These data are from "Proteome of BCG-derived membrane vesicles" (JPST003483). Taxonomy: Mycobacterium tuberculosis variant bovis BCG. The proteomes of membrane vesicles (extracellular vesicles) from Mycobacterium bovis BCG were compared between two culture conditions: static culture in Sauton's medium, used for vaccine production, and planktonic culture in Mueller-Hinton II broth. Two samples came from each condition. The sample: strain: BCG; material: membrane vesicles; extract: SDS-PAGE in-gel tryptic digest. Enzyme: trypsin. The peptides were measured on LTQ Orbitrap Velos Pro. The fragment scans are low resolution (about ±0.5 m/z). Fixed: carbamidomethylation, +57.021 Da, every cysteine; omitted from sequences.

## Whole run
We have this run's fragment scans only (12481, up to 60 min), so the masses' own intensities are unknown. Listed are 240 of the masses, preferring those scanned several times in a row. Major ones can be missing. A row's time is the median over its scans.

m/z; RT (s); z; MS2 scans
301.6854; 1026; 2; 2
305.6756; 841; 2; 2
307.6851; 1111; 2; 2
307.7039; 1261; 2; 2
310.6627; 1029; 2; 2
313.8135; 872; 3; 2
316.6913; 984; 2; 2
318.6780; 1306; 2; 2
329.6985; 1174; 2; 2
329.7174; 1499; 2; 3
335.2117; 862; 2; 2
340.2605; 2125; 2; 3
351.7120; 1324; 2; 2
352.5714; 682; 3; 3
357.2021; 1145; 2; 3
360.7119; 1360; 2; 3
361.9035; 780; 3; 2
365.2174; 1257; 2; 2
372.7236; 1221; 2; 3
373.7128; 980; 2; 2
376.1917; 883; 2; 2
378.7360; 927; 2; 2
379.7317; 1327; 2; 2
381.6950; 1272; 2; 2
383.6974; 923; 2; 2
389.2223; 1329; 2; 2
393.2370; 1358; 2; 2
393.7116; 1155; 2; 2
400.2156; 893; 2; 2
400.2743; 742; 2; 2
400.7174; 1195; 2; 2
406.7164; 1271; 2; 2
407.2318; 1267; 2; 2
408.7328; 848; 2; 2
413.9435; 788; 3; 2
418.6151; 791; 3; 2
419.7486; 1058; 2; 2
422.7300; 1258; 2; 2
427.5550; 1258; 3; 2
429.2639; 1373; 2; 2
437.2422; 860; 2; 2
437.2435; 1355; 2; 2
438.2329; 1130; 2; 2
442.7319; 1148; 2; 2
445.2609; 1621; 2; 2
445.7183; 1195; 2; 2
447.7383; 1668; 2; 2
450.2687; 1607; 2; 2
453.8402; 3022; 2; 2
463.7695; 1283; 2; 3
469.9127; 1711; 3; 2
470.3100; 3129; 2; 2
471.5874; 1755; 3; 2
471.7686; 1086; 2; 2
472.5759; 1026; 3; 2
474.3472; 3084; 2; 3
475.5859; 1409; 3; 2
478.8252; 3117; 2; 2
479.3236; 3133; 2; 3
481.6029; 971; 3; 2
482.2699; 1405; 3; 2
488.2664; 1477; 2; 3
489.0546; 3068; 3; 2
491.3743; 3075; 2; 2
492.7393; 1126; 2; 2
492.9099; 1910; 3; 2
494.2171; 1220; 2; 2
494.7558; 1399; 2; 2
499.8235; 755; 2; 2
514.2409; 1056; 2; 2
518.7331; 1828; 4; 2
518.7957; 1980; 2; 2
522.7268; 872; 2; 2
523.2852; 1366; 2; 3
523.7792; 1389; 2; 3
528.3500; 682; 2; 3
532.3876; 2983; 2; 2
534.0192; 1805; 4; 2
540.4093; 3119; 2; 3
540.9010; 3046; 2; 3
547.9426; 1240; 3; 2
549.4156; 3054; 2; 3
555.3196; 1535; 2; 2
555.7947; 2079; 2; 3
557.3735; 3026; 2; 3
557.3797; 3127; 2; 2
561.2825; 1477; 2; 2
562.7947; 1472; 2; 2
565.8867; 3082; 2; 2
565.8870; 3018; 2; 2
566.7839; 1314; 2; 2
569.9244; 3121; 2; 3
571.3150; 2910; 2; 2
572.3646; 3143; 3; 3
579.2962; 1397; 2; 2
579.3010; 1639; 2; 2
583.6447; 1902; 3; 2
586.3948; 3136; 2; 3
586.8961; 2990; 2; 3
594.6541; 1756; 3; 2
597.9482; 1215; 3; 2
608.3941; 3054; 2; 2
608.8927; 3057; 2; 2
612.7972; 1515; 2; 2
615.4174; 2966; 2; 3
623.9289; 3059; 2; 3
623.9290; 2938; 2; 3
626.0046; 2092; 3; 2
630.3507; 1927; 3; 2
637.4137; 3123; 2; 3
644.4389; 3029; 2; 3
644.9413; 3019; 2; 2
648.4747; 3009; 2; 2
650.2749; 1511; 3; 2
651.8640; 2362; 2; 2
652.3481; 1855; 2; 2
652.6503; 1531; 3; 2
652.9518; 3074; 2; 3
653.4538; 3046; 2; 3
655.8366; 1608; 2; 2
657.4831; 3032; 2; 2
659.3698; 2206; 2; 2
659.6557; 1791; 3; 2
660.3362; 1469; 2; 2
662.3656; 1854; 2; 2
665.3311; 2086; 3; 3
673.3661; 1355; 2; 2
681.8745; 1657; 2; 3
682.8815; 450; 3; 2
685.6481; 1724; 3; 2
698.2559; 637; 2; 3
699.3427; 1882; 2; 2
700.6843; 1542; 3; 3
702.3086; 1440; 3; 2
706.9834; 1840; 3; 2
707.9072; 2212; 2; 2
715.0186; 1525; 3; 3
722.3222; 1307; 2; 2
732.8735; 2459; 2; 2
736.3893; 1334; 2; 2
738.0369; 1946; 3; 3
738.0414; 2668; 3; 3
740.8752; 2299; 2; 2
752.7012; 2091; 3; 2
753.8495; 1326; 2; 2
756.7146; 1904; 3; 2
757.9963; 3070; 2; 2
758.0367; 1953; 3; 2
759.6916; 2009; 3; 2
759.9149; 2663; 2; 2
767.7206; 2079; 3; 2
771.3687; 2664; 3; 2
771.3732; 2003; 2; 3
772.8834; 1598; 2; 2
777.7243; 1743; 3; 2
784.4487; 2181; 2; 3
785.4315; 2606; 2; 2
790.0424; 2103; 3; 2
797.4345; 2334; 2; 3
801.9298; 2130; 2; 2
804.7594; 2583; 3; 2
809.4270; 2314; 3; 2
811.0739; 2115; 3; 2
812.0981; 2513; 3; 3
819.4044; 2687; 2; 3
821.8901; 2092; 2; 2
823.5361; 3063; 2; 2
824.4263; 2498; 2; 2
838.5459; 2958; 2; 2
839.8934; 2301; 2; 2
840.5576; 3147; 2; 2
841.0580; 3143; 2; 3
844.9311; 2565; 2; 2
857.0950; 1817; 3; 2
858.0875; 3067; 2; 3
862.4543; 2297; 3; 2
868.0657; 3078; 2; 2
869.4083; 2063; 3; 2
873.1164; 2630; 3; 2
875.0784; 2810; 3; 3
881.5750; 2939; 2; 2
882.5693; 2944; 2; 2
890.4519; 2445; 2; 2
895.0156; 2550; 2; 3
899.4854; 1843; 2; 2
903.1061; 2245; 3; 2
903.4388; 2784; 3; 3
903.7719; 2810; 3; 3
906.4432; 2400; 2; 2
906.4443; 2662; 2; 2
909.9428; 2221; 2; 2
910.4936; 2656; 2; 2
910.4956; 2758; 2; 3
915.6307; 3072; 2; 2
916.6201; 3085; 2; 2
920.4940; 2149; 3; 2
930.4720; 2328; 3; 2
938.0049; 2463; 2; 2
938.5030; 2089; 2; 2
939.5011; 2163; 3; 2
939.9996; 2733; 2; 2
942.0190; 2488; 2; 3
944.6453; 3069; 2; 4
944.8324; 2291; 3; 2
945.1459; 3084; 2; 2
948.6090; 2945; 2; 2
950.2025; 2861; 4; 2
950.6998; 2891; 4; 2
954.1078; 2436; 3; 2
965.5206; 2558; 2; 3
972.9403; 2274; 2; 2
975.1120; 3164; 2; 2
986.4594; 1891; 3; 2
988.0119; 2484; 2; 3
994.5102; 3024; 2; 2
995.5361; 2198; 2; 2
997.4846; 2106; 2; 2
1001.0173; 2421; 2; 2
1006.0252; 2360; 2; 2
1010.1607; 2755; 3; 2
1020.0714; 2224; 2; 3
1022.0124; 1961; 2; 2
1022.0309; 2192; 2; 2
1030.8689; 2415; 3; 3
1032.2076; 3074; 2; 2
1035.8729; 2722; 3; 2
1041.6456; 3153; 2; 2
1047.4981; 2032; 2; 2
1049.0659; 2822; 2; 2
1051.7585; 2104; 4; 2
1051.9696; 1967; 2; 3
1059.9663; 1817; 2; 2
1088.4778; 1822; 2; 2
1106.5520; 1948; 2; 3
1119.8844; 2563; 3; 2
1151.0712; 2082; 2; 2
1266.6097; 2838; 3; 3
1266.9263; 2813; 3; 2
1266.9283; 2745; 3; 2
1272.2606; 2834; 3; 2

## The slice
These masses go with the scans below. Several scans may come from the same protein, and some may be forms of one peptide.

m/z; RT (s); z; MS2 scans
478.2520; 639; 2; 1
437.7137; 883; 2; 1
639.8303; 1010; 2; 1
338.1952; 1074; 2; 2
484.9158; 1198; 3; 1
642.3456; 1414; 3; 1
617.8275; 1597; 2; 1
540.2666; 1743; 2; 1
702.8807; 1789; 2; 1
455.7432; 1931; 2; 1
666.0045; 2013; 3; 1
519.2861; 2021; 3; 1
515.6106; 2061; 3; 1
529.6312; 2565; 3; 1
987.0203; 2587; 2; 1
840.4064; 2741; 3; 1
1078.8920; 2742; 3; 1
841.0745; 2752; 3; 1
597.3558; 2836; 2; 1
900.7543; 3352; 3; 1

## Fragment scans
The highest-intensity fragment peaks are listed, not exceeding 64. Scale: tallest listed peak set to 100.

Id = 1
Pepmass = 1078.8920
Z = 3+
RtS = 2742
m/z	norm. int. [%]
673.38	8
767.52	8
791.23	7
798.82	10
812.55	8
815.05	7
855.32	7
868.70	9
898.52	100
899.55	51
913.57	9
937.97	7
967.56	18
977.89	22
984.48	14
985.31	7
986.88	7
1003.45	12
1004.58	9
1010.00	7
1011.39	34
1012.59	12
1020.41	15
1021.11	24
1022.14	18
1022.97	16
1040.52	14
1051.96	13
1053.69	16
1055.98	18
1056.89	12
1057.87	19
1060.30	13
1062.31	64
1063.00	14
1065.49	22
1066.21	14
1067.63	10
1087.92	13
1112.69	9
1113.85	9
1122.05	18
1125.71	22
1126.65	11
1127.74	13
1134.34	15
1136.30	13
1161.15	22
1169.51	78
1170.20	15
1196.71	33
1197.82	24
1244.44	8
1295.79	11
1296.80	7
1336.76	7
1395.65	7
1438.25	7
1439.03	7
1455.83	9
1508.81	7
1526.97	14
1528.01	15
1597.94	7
What it could be: {"EVAAAQETLAQELTAAQDVVANLPQALQDAR": "90%"}
Assigned peaks:
| m/z | ion |
|---|---|
| 898.52 | y8 |
| 1169.51 | b23^2 |
| 1062.31 | y20^2 |
| 899.55 | y8 iso1 |
| 1011.39 | b20-H2O^2 or y9 |
| 1196.71 | y11 |
| 1197.82 | y11 iso1 |
| 1125.71 | y10 |
| 967.56 | b10-NH3 |
| 1020.41 | b20^2 |
| 1528.01 | b15 iso1 |
| 1526.97 | b15 |
| 984.48 | b10 |
| 1295.79 | y12 |
| 1126.65 | y10 iso1 |
| 1112.69 | b11 or b22^2 |
| 1455.83 | b14 |
| 913.57 | b9 |
| 673.38 | y6 |
| 985.31 | b10 iso1 |
| 1296.80 | y12 iso1 |
| 1597.94 | b16 |
| 1508.81 | b15-H2O |
| 1336.76 | b13-H2O |

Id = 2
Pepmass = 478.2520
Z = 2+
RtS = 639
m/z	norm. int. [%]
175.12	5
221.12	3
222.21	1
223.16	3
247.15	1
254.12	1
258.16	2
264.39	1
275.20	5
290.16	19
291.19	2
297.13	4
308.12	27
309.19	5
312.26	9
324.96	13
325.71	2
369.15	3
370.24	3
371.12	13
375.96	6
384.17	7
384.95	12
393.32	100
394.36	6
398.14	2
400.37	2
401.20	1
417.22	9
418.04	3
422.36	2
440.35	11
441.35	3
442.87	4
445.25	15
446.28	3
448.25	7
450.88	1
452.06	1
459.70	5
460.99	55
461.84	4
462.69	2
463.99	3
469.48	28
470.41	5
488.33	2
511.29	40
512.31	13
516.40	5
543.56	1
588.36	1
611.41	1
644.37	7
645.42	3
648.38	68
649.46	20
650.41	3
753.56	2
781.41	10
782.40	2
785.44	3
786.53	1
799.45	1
What it could be: {"AVHHAQHR": "99%"}
Assigned peaks:
| m/z | ion |
|---|---|
| 393.32 | y6^2 |
| 648.38 | y5 |
| 511.29 | y4 |
| 469.48 | p-H2O^2 |
| 308.12 | b3 |
| 649.46 | y5 iso1 |
| 290.16 | b3-H2O |
| 445.25 | b4 |
| 512.31 | y4 iso1 |
| 324.96 | y5^2 |
| 440.35 | y3 |
| 781.41 | b7 |
| 312.26 | y2 |
| 644.37 | b6 |
| 175.12 | y1 |
| 516.40 | b5 |
| 442.87 | y7^2 |
| 446.28 | b4 iso1 |
| 441.35 | y3 iso1 |
| 645.42 | b6 iso1 |
| 785.44 | y6 |
| 782.40 | b7 iso1 |
| 786.53 | y6 iso1 |

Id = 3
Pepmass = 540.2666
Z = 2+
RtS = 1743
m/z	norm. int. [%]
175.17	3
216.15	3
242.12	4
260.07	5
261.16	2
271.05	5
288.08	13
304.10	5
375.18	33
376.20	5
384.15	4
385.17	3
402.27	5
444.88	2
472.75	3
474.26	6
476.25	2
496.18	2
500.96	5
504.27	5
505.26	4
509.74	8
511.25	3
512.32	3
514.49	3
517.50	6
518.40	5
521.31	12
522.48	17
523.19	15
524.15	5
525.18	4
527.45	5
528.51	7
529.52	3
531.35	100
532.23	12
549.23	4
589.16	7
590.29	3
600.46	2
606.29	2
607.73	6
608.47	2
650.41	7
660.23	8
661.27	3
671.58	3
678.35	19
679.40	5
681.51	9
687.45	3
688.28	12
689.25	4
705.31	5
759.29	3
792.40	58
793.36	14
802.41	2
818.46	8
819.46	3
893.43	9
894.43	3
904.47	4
What it could be: {"WTNFGVAER": "99%"}
Assigned peaks:
| m/z | ion |
|---|---|
| 792.40 | y7 |
| 375.18 | y3 |
| 678.35 | y6 |
| 793.36 | y7 iso1 |
| 288.08 | b2 |
| 688.28 | b6-NH3 |
| 521.31 | a4 |
| 893.43 | y8 |
| 589.16 | b5-NH3 |
| 474.26 | y4 |
| 304.10 | y2 |
| 402.27 | b3 |
| 376.20 | y3 iso1 |
| 260.07 | a2 |
| 679.40 | y6 iso1 |
| 705.31 | b6 |
| 549.23 | b4 |
| 689.25 | b6-NH3 iso1 |
| 384.15 | b3-H2O |
| 759.29 | b7-NH3 |
| 175.17 | y1 |
| 590.29 | b5-NH3 iso1 |
| 894.43 | y8 iso1 |
| 606.29 | b5 |

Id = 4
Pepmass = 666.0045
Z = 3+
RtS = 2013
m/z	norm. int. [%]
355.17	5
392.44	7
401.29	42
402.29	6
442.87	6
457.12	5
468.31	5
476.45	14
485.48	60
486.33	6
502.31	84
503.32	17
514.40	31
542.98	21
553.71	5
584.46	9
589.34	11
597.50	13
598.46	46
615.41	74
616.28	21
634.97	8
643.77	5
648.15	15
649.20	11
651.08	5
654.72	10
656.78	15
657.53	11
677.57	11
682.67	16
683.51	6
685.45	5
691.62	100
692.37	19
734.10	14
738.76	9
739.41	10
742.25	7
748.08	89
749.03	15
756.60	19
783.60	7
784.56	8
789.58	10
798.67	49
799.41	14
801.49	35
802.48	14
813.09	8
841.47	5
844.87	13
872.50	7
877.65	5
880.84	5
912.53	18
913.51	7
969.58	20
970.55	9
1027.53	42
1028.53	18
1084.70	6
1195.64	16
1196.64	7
What it could be: {"ADNRLDGGIDPAWLTPER": "99%"}
Assigned peaks:
| m/z | ion |
|---|---|
| 691.62 | b13^2 |
| 748.08 | b14^2 |
| 502.31 | y4 |
| 615.41 | y5 |
| 485.48 | y8^2 |
| 798.67 | b15^2 |
| 598.46 | b12^2 |
| 401.29 | y3 |
| 1027.53 | b10 |
| 801.49 | y6 |
| 514.40 | b10^2 |
| 616.28 | y5 iso1 |
| 542.98 | y9^2 |
| 969.58 | y8 |
| 912.53 | b9 |
| 1028.53 | b10 iso1 |
| 503.32 | y4 iso1 |
| 1195.64 | b12 |
| 656.78 | y12^2 |
| 802.48 | y6 iso1 |
| 799.41 | b8 |
| 589.34 | b12-H2O^2 |
| 789.58 | b15-H2O^2 |
| 970.55 | y8 iso1 |
| 913.51 | b9 iso1 |
| 872.50 | y7 |
| 1196.64 | b12 iso1 |
| 1084.70 | y9 |
| 402.29 | y3 iso1 |
| 685.45 | b6 |

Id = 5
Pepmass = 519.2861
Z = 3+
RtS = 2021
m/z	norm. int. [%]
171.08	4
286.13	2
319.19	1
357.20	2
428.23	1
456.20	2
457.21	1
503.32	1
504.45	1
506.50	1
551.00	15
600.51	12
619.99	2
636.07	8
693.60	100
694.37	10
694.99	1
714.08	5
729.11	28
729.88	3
What it could be: {"VADAVAELLIDRDR": "90%"}
Assigned peaks:
| m/z | ion |
|---|---|
| 693.60 | y12^2 |
| 729.11 | y13^2 |
| 551.00 | y9^2 |
| 600.51 | y10^2 |
| 636.07 | y11^2 |
| 171.08 | b2 |
| 286.13 | b3 |
| 456.20 | b5 |
| 357.20 | b4 |

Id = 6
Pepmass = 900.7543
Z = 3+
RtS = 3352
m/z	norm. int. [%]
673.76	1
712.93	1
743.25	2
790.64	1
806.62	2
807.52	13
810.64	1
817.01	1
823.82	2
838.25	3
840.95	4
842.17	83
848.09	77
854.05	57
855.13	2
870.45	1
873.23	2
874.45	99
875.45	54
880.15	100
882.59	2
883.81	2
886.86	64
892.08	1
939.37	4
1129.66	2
What it could be: unknown

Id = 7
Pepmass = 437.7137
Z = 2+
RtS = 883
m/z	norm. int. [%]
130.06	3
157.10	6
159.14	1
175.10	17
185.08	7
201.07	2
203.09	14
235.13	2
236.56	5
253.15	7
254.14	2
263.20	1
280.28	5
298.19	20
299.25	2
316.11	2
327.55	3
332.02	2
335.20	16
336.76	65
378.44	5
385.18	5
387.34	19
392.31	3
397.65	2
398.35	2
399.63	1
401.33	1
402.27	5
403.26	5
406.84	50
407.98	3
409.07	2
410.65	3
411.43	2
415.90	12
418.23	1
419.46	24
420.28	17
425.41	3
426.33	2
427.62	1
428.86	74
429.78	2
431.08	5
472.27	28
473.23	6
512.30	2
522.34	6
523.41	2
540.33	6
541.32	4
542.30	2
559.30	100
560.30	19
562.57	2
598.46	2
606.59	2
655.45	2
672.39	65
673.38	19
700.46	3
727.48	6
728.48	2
What it could be: {"TTISHCR": "99%"}
Assigned peaks:
| m/z | ion |
|---|---|
| 559.30 | y4 |
| 428.86 | p-H2O^2 |
| 336.76 | y5^2 |
| 672.39 | y5 |
| 472.27 | y3 |
| 298.19 | b3-H2O |
| 673.38 | y5 iso1 |
| 560.30 | y4 iso1 |
| 387.34 | y6^2 |
| 175.10 | y1 or a2 |
| 335.20 | y2 |
| 203.09 | b2 |
| 185.08 | b2-H2O |
| 522.34 | b5-H2O |
| 473.23 | y3 iso1 |
| 157.10 | y1-H2O |
| 540.33 | b5 |
| 385.18 | b4-H2O |
| 403.26 | b4 |
| 280.28 | y4^2 |
| 700.46 | b6 |
| 316.11 | b3 |
| 512.30 | a5 |
| 523.41 | b5-H2O iso1 |

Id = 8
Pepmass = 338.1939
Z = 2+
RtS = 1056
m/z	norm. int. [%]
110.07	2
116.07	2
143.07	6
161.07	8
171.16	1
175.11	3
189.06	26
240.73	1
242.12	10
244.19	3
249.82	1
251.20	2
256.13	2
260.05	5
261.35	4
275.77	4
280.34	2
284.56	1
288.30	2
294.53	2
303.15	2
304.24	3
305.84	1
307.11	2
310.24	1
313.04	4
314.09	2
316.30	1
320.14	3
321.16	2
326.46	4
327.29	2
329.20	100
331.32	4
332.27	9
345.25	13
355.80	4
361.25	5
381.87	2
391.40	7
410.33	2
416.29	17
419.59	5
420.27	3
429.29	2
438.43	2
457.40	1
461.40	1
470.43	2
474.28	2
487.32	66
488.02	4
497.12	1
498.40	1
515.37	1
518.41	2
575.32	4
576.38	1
What it could be: {"STAAGLR": "90%"}
Assigned peaks:
| m/z | ion |
|---|---|
| 329.20 | p-H2O^2 |
| 487.32 | y5 |
| 189.06 | b2 |
| 416.29 | y4 |
| 345.25 | y3 |
| 242.12 | b3-H2O |
| 161.07 | a2 |
| 260.05 | b3 |
| 331.32 | b4 |
| 244.19 | y5^2 |
| 175.11 | y1 |
| 303.15 | a4 |

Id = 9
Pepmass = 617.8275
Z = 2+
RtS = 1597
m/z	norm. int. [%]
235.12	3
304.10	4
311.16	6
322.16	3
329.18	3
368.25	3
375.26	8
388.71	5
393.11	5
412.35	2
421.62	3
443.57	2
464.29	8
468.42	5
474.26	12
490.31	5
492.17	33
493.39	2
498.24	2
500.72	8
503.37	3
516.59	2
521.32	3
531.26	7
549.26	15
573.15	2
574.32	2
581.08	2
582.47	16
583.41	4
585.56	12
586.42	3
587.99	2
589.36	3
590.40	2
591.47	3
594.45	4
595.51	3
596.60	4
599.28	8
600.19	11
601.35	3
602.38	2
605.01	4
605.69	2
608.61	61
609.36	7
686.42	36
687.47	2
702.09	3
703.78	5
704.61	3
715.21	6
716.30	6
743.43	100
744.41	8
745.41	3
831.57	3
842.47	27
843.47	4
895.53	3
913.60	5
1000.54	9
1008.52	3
What it could be: {"AYSAVGPVDVTR": "99%"}
Assigned peaks:
| m/z | ion |
|---|---|
| 743.43 | y7 |
| 608.61 | p-H2O^2 |
| 686.42 | y6 |
| 492.17 | b5 |
| 842.47 | y8 |
| 582.47 | y11^2 |
| 549.26 | b6 |
| 474.26 | b5-H2O |
| 1000.54 | y10 |
| 464.29 | a5 |
| 500.72 | y10^2 |
| 744.41 | y7 iso1 |
| 531.26 | b6-H2O |
| 393.11 | b4 |
| 913.60 | y9 |
| 490.31 | y4 |
| 304.10 | b3-H2O |
| 843.47 | y8 iso1 |
| 745.41 | b8 |
| 589.36 | y5 |
| 322.16 | b3 |
| 895.53 | y9-H2O |
| 235.12 | b2 |
| 687.47 | y6 iso1 |

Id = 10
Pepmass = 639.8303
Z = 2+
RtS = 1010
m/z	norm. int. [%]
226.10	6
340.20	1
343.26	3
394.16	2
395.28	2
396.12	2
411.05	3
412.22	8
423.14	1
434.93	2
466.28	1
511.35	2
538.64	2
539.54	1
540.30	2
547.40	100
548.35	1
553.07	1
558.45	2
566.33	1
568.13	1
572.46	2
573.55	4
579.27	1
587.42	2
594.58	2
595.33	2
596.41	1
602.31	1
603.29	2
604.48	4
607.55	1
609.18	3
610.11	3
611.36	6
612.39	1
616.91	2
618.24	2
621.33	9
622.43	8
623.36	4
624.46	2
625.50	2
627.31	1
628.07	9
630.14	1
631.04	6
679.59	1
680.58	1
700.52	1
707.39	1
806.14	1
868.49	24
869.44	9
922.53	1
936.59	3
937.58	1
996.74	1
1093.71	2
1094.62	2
What it could be: {"ANPQPAQTQPAR": "99%"}
Assigned peaks:
| m/z | ion |
|---|---|
| 547.40 | y10^2 |
| 868.49 | y8 |
| 869.44 | y8 iso1 |
| 631.04 | p-H2O^2 |
| 604.48 | y11^2 |
| 411.05 | b4 |
| 343.26 | y3 |
| 936.59 | b9 |
| 394.16 | b4-NH3 |
| 1093.71 | y10 |
| 572.46 | y5 |
| 1094.62 | y10 iso1 |
| 937.58 | b9 iso1 |

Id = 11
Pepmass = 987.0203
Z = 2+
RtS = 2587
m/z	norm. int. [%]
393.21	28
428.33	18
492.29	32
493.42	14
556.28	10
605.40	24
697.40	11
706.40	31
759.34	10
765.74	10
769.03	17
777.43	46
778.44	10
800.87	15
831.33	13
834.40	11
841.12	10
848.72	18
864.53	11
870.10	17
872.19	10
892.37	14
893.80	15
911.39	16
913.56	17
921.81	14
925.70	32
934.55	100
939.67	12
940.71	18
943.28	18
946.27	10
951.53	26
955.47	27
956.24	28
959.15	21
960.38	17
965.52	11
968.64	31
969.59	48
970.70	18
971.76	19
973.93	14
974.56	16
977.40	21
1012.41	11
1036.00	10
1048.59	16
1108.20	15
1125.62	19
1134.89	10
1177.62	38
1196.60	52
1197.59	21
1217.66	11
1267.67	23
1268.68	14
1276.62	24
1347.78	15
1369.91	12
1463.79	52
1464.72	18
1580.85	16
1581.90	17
What it could be: {"NVLADLAVEAEAATIVAM[+15.9949]R": "99%"}
Assigned peaks:
| m/z | ion |
|---|---|
| 1196.60 | b12 |
| 1463.79 | b15-H2O |
| 777.43 | y7 |
| 1177.62 | y11 |
| 925.70 | b9 |
| 492.29 | y4 |
| 706.40 | y6 |
| 393.21 | y3 |
| 605.40 | y5 |
| 1276.62 | y12 |
| 1267.67 | b13 |
| 977.40 | y9 |
| 1197.59 | b12 iso1 |
| 1125.62 | b11 |
| 1464.72 | b15-H2O iso1 |
| 1581.90 | b16 iso1 |
| 1048.59 | y10 |
| 1580.85 | b16 |
| 1347.78 | y13 |
| 493.42 | y4 iso1 |
| 1268.68 | b13 iso1 |
| 697.40 | b7 |

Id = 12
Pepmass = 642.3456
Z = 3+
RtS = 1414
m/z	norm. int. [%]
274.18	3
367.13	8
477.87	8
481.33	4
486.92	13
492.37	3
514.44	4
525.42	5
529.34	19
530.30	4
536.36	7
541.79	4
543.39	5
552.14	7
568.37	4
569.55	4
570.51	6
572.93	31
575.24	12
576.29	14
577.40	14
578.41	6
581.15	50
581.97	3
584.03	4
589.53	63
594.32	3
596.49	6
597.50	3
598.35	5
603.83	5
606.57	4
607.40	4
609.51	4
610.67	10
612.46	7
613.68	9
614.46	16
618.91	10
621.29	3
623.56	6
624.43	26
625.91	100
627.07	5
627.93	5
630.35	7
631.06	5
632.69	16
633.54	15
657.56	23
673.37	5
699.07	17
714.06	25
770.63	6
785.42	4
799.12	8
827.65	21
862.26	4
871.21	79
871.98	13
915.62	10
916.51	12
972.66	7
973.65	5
What it could be: {"ALSGGLISSGKPGRDPEAGR": "99%"}
Assigned peaks:
| m/z | ion |
|---|---|
| 871.21 | y18^2 |
| 581.15 | y18^3 |
| 714.06 | y14^2 |
| 657.56 | y13^2 |
| 827.65 | y17^2 |
| 529.34 | y5 |
| 699.07 | b15^2 |
| 618.91 | y19^3 |
| 613.68 | y12^2 |
| 799.12 | y16^2 |
| 612.46 | b7 |
| 570.51 | y11^2 |
| 770.63 | y15^2 |
| 530.30 | y5 iso1 |
| 481.33 | b6-H2O |
| 594.32 | b7-H2O |

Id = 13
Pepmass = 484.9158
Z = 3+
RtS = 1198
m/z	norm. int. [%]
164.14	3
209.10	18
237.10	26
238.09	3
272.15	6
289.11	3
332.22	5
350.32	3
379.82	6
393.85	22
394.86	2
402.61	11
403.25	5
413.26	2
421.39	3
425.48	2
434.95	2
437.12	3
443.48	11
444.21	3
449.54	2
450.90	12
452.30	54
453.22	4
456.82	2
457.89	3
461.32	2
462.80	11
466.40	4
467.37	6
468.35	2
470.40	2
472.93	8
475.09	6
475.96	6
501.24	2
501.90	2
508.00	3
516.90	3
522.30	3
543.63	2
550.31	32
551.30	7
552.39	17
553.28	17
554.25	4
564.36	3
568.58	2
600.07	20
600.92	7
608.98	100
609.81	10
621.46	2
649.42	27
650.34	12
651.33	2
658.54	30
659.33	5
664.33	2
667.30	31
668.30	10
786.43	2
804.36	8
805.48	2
What it could be: {"HVIAEVHNTYGGR": "99%"}
Assigned peaks:
| m/z | ion |
|---|---|
| 608.98 | y11^2 |
| 452.30 | y4 or y8^2 |
| 550.31 | b5 |
| 667.30 | y6 |
| 658.54 | y12^2 |
| 649.42 | b6 or y12-H2O^2 |
| 237.10 | b2 |
| 393.85 | b7^2 or y7-H2O^2 |
| 209.10 | a2 |
| 552.39 | y10^2 |
| 553.28 | y5 |
| 450.90 | b8^2 |
| 402.61 | y7^2 |
| 668.30 | y6 iso1 |
| 804.36 | y7 |
| 551.30 | b5 iso1 |
| 272.15 | y3-NH3 |
| 332.22 | b3-H2O |
| 554.25 | y5 iso1 |
| 516.90 | y9^2 |
| 421.39 | b4 |
| 350.32 | b3 |
| 289.11 | y3 |
| 805.48 | y7 iso1 |
| 786.43 | b7 |

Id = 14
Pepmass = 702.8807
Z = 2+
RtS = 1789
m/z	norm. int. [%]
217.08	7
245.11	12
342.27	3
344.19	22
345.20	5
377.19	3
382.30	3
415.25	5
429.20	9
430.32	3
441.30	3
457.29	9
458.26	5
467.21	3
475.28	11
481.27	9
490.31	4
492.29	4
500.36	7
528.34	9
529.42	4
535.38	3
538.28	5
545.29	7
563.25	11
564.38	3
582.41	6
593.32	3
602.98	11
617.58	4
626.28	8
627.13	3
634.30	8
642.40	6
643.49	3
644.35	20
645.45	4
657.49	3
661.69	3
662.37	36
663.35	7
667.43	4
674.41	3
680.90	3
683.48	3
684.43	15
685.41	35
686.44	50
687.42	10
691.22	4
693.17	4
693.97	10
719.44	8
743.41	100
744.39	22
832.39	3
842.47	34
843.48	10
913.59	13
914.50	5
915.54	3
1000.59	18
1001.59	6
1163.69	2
Compared with scan 9, the neutral mass is about 170.11 Da heavier. Shared peaks include that scan's y4, y6, y7, y8, y9, y10 and y11^2. Moved by the same mass: that scan's b3 to 492.29 (b5 here), b4 to 563.25 (b6 here), b5 to 662.37 (b7 here), b6 to 719.44 (b8 here), b8 to 915.54 (b10 here).
What it could be: {"GLAYSAVGPVDVTR": "99%"}
Assigned peaks:
| m/z | ion |
|---|---|
| 743.41 | y7 |
| 686.44 | y6 |
| 662.37 | b7 |
| 842.47 | y8 |
| 744.39 | y7 iso1 |
| 644.35 | b7-H2O |
| 1000.59 | y10 |
| 913.59 | y9 |
| 563.25 | b6 |
| 475.28 | b5-NH3 |
| 693.97 | p-H2O^2 |
| 843.48 | y8 iso1 |
| 687.42 | y6 iso1 |
| 457.29 | y9^2 |
| 719.44 | b8 |
| 663.35 | b7 iso1 |
| 545.29 | b6-H2O |
| 582.41 | y11^2 |
| 1001.59 | y10 iso1 |
| 914.50 | y9 iso1 |
| 492.29 | b5 |
| 490.31 | y4 |
| 645.45 | b7-H2O iso1 |
| 915.54 | b10 |
| 674.41 | y13^2 |
| 535.38 | a6 |
| 377.19 | a4 |
| 564.38 | b6 iso1 |
| 1163.69 | y11 |

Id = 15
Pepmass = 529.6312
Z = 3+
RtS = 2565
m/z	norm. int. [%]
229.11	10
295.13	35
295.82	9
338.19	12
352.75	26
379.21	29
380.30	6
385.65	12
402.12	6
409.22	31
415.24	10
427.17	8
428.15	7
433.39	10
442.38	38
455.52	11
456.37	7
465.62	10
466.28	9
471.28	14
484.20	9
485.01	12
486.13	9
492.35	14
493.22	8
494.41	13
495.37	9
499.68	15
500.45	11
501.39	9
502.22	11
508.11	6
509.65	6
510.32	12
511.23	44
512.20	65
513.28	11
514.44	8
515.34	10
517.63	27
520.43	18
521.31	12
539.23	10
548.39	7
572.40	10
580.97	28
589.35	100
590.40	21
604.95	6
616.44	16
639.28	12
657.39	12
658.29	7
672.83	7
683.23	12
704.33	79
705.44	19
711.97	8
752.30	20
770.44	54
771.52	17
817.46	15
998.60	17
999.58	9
What it could be: {"EILATEILDPLGFR": "99%"}
Assigned peaks:
| m/z | ion |
|---|---|
| 589.35 | y5 |
| 704.33 | y6 |
| 770.44 | b7 |
| 442.38 | b8^2 |
| 295.13 | y5^2 |
| 409.22 | y7^2 |
| 379.21 | y3 |
| 580.97 | y10^2 |
| 352.75 | y6^2 |
| 590.40 | y5 iso1 |
| 705.44 | y6 iso1 |
| 771.52 | b7 iso1 |
| 998.60 | b9 |
| 616.44 | y11^2 |
| 817.46 | y7 |
| 492.35 | y4 |
| 510.32 | b5-H2O |
| 338.19 | b3-H2O |
| 385.65 | b7^2 |
| 657.39 | b6 |
| 433.39 | b8-H2O^2 |
| 999.58 | b9 iso1 |
| 427.17 | b4 |
| 672.83 | y12^2 |
| 548.39 | b10^2 |
| 604.95 | b11^2 |
| 380.30 | y3 iso1 |

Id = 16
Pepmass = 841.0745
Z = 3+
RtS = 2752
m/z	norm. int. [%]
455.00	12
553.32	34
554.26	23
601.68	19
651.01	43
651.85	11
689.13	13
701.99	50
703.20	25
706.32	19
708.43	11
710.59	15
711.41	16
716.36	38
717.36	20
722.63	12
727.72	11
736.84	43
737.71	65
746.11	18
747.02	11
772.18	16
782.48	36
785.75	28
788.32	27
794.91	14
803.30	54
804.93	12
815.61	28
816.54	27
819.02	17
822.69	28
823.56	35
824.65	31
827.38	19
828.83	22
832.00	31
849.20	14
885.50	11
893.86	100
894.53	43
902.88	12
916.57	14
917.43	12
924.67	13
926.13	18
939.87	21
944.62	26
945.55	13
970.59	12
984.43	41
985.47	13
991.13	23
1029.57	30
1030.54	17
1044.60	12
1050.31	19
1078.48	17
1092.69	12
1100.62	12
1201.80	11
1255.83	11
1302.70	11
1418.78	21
What it could be: {"TGVEM[+15.9949]EALTAVTVTALTVYDMCK picked at isotope +2": "90%"}
Assigned peaks:
| m/z | ion |
|---|---|
| 893.86 | y16^2 |
| 651.01 | y11^2 |
| 984.43 | b19^2 |
| 716.36 | y5 |
| 553.32 | y4 |
| 1029.57 | y8 |
| 815.61 | y6 |
| 717.36 | y5 iso1 |
| 746.11 | b15^2 |
| 1030.54 | y8 iso1 |
| 710.59 | b14^2 |
| 916.57 | y7 |
| 902.88 | b18^2 |
| 1100.62 | y9 |

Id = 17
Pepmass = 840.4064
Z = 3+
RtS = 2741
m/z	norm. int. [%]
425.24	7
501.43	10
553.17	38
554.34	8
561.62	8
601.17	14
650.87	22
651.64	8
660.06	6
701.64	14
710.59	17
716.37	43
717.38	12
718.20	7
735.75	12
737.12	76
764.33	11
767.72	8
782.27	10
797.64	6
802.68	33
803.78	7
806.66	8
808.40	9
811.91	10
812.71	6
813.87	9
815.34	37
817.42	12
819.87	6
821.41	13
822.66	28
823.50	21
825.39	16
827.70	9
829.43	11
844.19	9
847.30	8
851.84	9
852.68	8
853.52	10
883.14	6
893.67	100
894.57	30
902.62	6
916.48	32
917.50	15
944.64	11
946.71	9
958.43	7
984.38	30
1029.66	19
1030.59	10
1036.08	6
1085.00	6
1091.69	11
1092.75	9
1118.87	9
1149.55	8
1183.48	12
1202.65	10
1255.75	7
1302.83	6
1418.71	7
What it could be: {"TGVEM[+15.9949]EALTAVTVTALTVYDMCK": "90%"}
Assigned peaks:
| m/z | ion |
|---|---|
| 893.67 | y16^2 |
| 737.12 | b15-H2O^2 |
| 716.37 | y5 |
| 553.17 | y4 |
| 815.34 | y6 |
| 802.68 | b16^2 |
| 916.48 | y7 |
| 984.38 | b19^2 |
| 650.87 | y11^2 or b13-H2O^2 |
| 1029.66 | y8 |
| 710.59 | b14^2 |
| 917.50 | y7 iso1 |
| 701.64 | y12^2 or b14-H2O^2 |
| 717.38 | y5 iso1 |
| 829.43 | b8-H2O |
| 1030.59 | y8 iso1 |
| 844.19 | b17-H2O^2 |
| 554.34 | y4 iso1 |
| 847.30 | b8 |
| 902.62 | b18^2 |
| 660.06 | b13^2 |

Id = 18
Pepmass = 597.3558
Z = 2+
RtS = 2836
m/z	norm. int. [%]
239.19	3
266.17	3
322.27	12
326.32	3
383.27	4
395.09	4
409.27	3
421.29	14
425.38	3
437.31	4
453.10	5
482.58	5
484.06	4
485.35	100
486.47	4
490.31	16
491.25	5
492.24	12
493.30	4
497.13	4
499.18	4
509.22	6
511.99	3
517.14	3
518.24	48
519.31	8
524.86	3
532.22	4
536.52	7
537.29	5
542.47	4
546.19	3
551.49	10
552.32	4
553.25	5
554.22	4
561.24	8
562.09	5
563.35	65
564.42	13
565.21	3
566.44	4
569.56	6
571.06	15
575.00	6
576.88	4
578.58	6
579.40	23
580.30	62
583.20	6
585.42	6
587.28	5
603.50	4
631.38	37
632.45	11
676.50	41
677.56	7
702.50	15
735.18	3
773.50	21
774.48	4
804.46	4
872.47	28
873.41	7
What it could be: {"[-17.0265]-QLPPVIAAVFR": "99%"}
Assigned peaks:
| m/z | ion |
|---|---|
| 485.35 | y9^2 |
| 563.35 | y5 |
| 518.24 | b5 |
| 676.50 | y6 |
| 631.38 | b6 |
| 872.47 | y8 or b9 |
| 773.50 | b8 |
| 490.31 | a5 |
| 702.50 | b7 |
| 421.29 | y3 |
| 564.42 | y5 iso1 |
| 492.24 | y4 |
| 322.27 | y2 or b3 |
| 632.45 | b6 iso1 |
| 519.31 | b5 iso1 |
| 677.56 | y6 iso1 |
| 774.48 | b8 iso1 |
| 493.30 | y4 iso1 |

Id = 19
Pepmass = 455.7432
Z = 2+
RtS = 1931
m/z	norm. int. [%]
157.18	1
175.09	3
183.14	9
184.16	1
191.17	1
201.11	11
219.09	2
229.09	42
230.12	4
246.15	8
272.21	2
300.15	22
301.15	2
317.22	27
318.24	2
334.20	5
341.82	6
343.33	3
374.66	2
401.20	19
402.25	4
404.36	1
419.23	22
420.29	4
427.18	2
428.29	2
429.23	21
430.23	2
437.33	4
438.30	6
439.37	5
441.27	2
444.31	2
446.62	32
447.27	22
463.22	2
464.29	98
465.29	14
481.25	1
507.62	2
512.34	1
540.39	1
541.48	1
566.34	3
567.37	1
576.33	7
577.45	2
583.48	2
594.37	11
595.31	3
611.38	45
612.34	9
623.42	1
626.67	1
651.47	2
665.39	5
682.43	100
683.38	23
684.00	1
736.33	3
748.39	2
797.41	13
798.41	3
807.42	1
What it could be: {"LDAFFAAR": "99%"}
Assigned peaks:
| m/z | ion |
|---|---|
| 682.43 | y6 |
| 464.29 | y4 |
| 611.38 | y5 |
| 229.09 | b2 |
| 446.62 | p-H2O^2 |
| 317.22 | y3 |
| 683.38 | y6 iso1 |
| 419.23 | a4 |
| 300.15 | b3 |
| 429.23 | b4-H2O |
| 465.29 | y4 iso1 |
| 797.41 | y7 |
| 594.37 | b5 or y5-NH3 |
| 201.11 | a2 |
| 612.34 | y5 iso1 |
| 246.15 | y2 |
| 576.33 | b5-H2O |
| 341.82 | y6^2 |
| 798.41 | y7 iso1 |
| 736.33 | b7 |
| 175.09 | y1 |
| 566.34 | a5 |
| 272.21 | a3 |
| 577.45 | b5-H2O iso1 |

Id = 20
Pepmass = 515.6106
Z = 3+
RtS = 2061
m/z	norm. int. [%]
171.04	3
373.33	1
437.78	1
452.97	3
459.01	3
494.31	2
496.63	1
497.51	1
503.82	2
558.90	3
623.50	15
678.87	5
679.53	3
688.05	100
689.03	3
What it could be: {"GIEEELELSLEKR": "99%"}
Assigned peaks:
| m/z | ion |
|---|---|
| 688.05 | y11^2 |
| 623.50 | y10^2 |
| 678.87 | y11-H2O^2 |
| 558.90 | y9^2 |
| 171.04 | b2 |
| 459.01 | y11^3 |
| 494.31 | y8^2 |

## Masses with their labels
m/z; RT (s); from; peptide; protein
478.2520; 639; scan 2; AVHHAQHR; fadE8
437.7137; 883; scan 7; TTISHCR; DUF1365 domain-containing protein (A0A2I7W3L3)
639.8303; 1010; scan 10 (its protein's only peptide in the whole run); ANPQPAQTQPAR; ftsW (rests on one peptide)
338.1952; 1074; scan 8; STAAGLR; cwsA (or a close relative)
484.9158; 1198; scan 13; HVIAEVHNTYGGR; DUF1365 domain-containing protein (A0A2I7W3L3)
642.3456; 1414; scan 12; ALSGGLISSGKPGRDPEAGR; lipE
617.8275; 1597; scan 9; AYSAVGPVDVTR; cwsA
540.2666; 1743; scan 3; WTNFGVAER; lipE
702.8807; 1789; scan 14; GLAYSAVGPVDVTR; cwsA
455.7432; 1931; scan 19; LDAFFAAR; DUF1365 domain-containing protein (A0A2I7W3L3)
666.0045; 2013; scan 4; ADNRLDGGIDPAWLTPER; aftC
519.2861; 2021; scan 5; VADAVAELLIDRDR; pimB
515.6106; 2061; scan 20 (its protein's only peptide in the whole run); GIEEELELSLEKR; Conserved membrane permease (A0A655AFU4) (rests on one peptide)
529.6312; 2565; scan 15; EILATEILDPLGFR; lipE
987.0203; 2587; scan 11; NVLADLAVEAEAATIVAM[+15.9949]R; fadE8
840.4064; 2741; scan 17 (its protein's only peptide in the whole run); TGVEM[+15.9949]EALTAVTVTALTVYDMCK; moaC3 (rests on one peptide)
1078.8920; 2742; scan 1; EVAAAQETLAQELTAAQDVVANLPQALQDAR; cwsA
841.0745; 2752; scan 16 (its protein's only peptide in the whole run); TGVEM[+15.9949]EALTAVTVTALTVYDMCK picked at isotope +2; moaC3 (rests on one peptide)
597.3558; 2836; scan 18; [-17.0265]-QLPPVIAAVFR; lipE
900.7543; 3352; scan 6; unknown; -

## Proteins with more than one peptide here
- Scans 1, 8, 9 and 14: 4 peptides of Cell wall synthesis protein CwsA (cwsA, P9WJF3). These scans cover residues 18-31, 47-53 and 64-94 of its 145 residues. 1 of the peptides could also come from a close relative.
- Scans 2 and 11: 2 peptides of Acyl-CoA dehydrogenase (fadE8, A0A655AFW7). These scans cover residues 312-319 and 334-352 of its 542 residues.
- Scans 3, 12, 15 and 18: 4 peptides of Lipase LIPE (lipE, A0A655BGQ6). These scans cover residues 210-232, 246-256 and 378-397 of its 415 residues.
- Scans 7, 13 and 19: 3 peptides of DUF1365 domain-containing protein (CAB90_00509, A0A2I7W3L3). These scans cover residues 13-19, 76-83 and 122-134 of its 243 residues.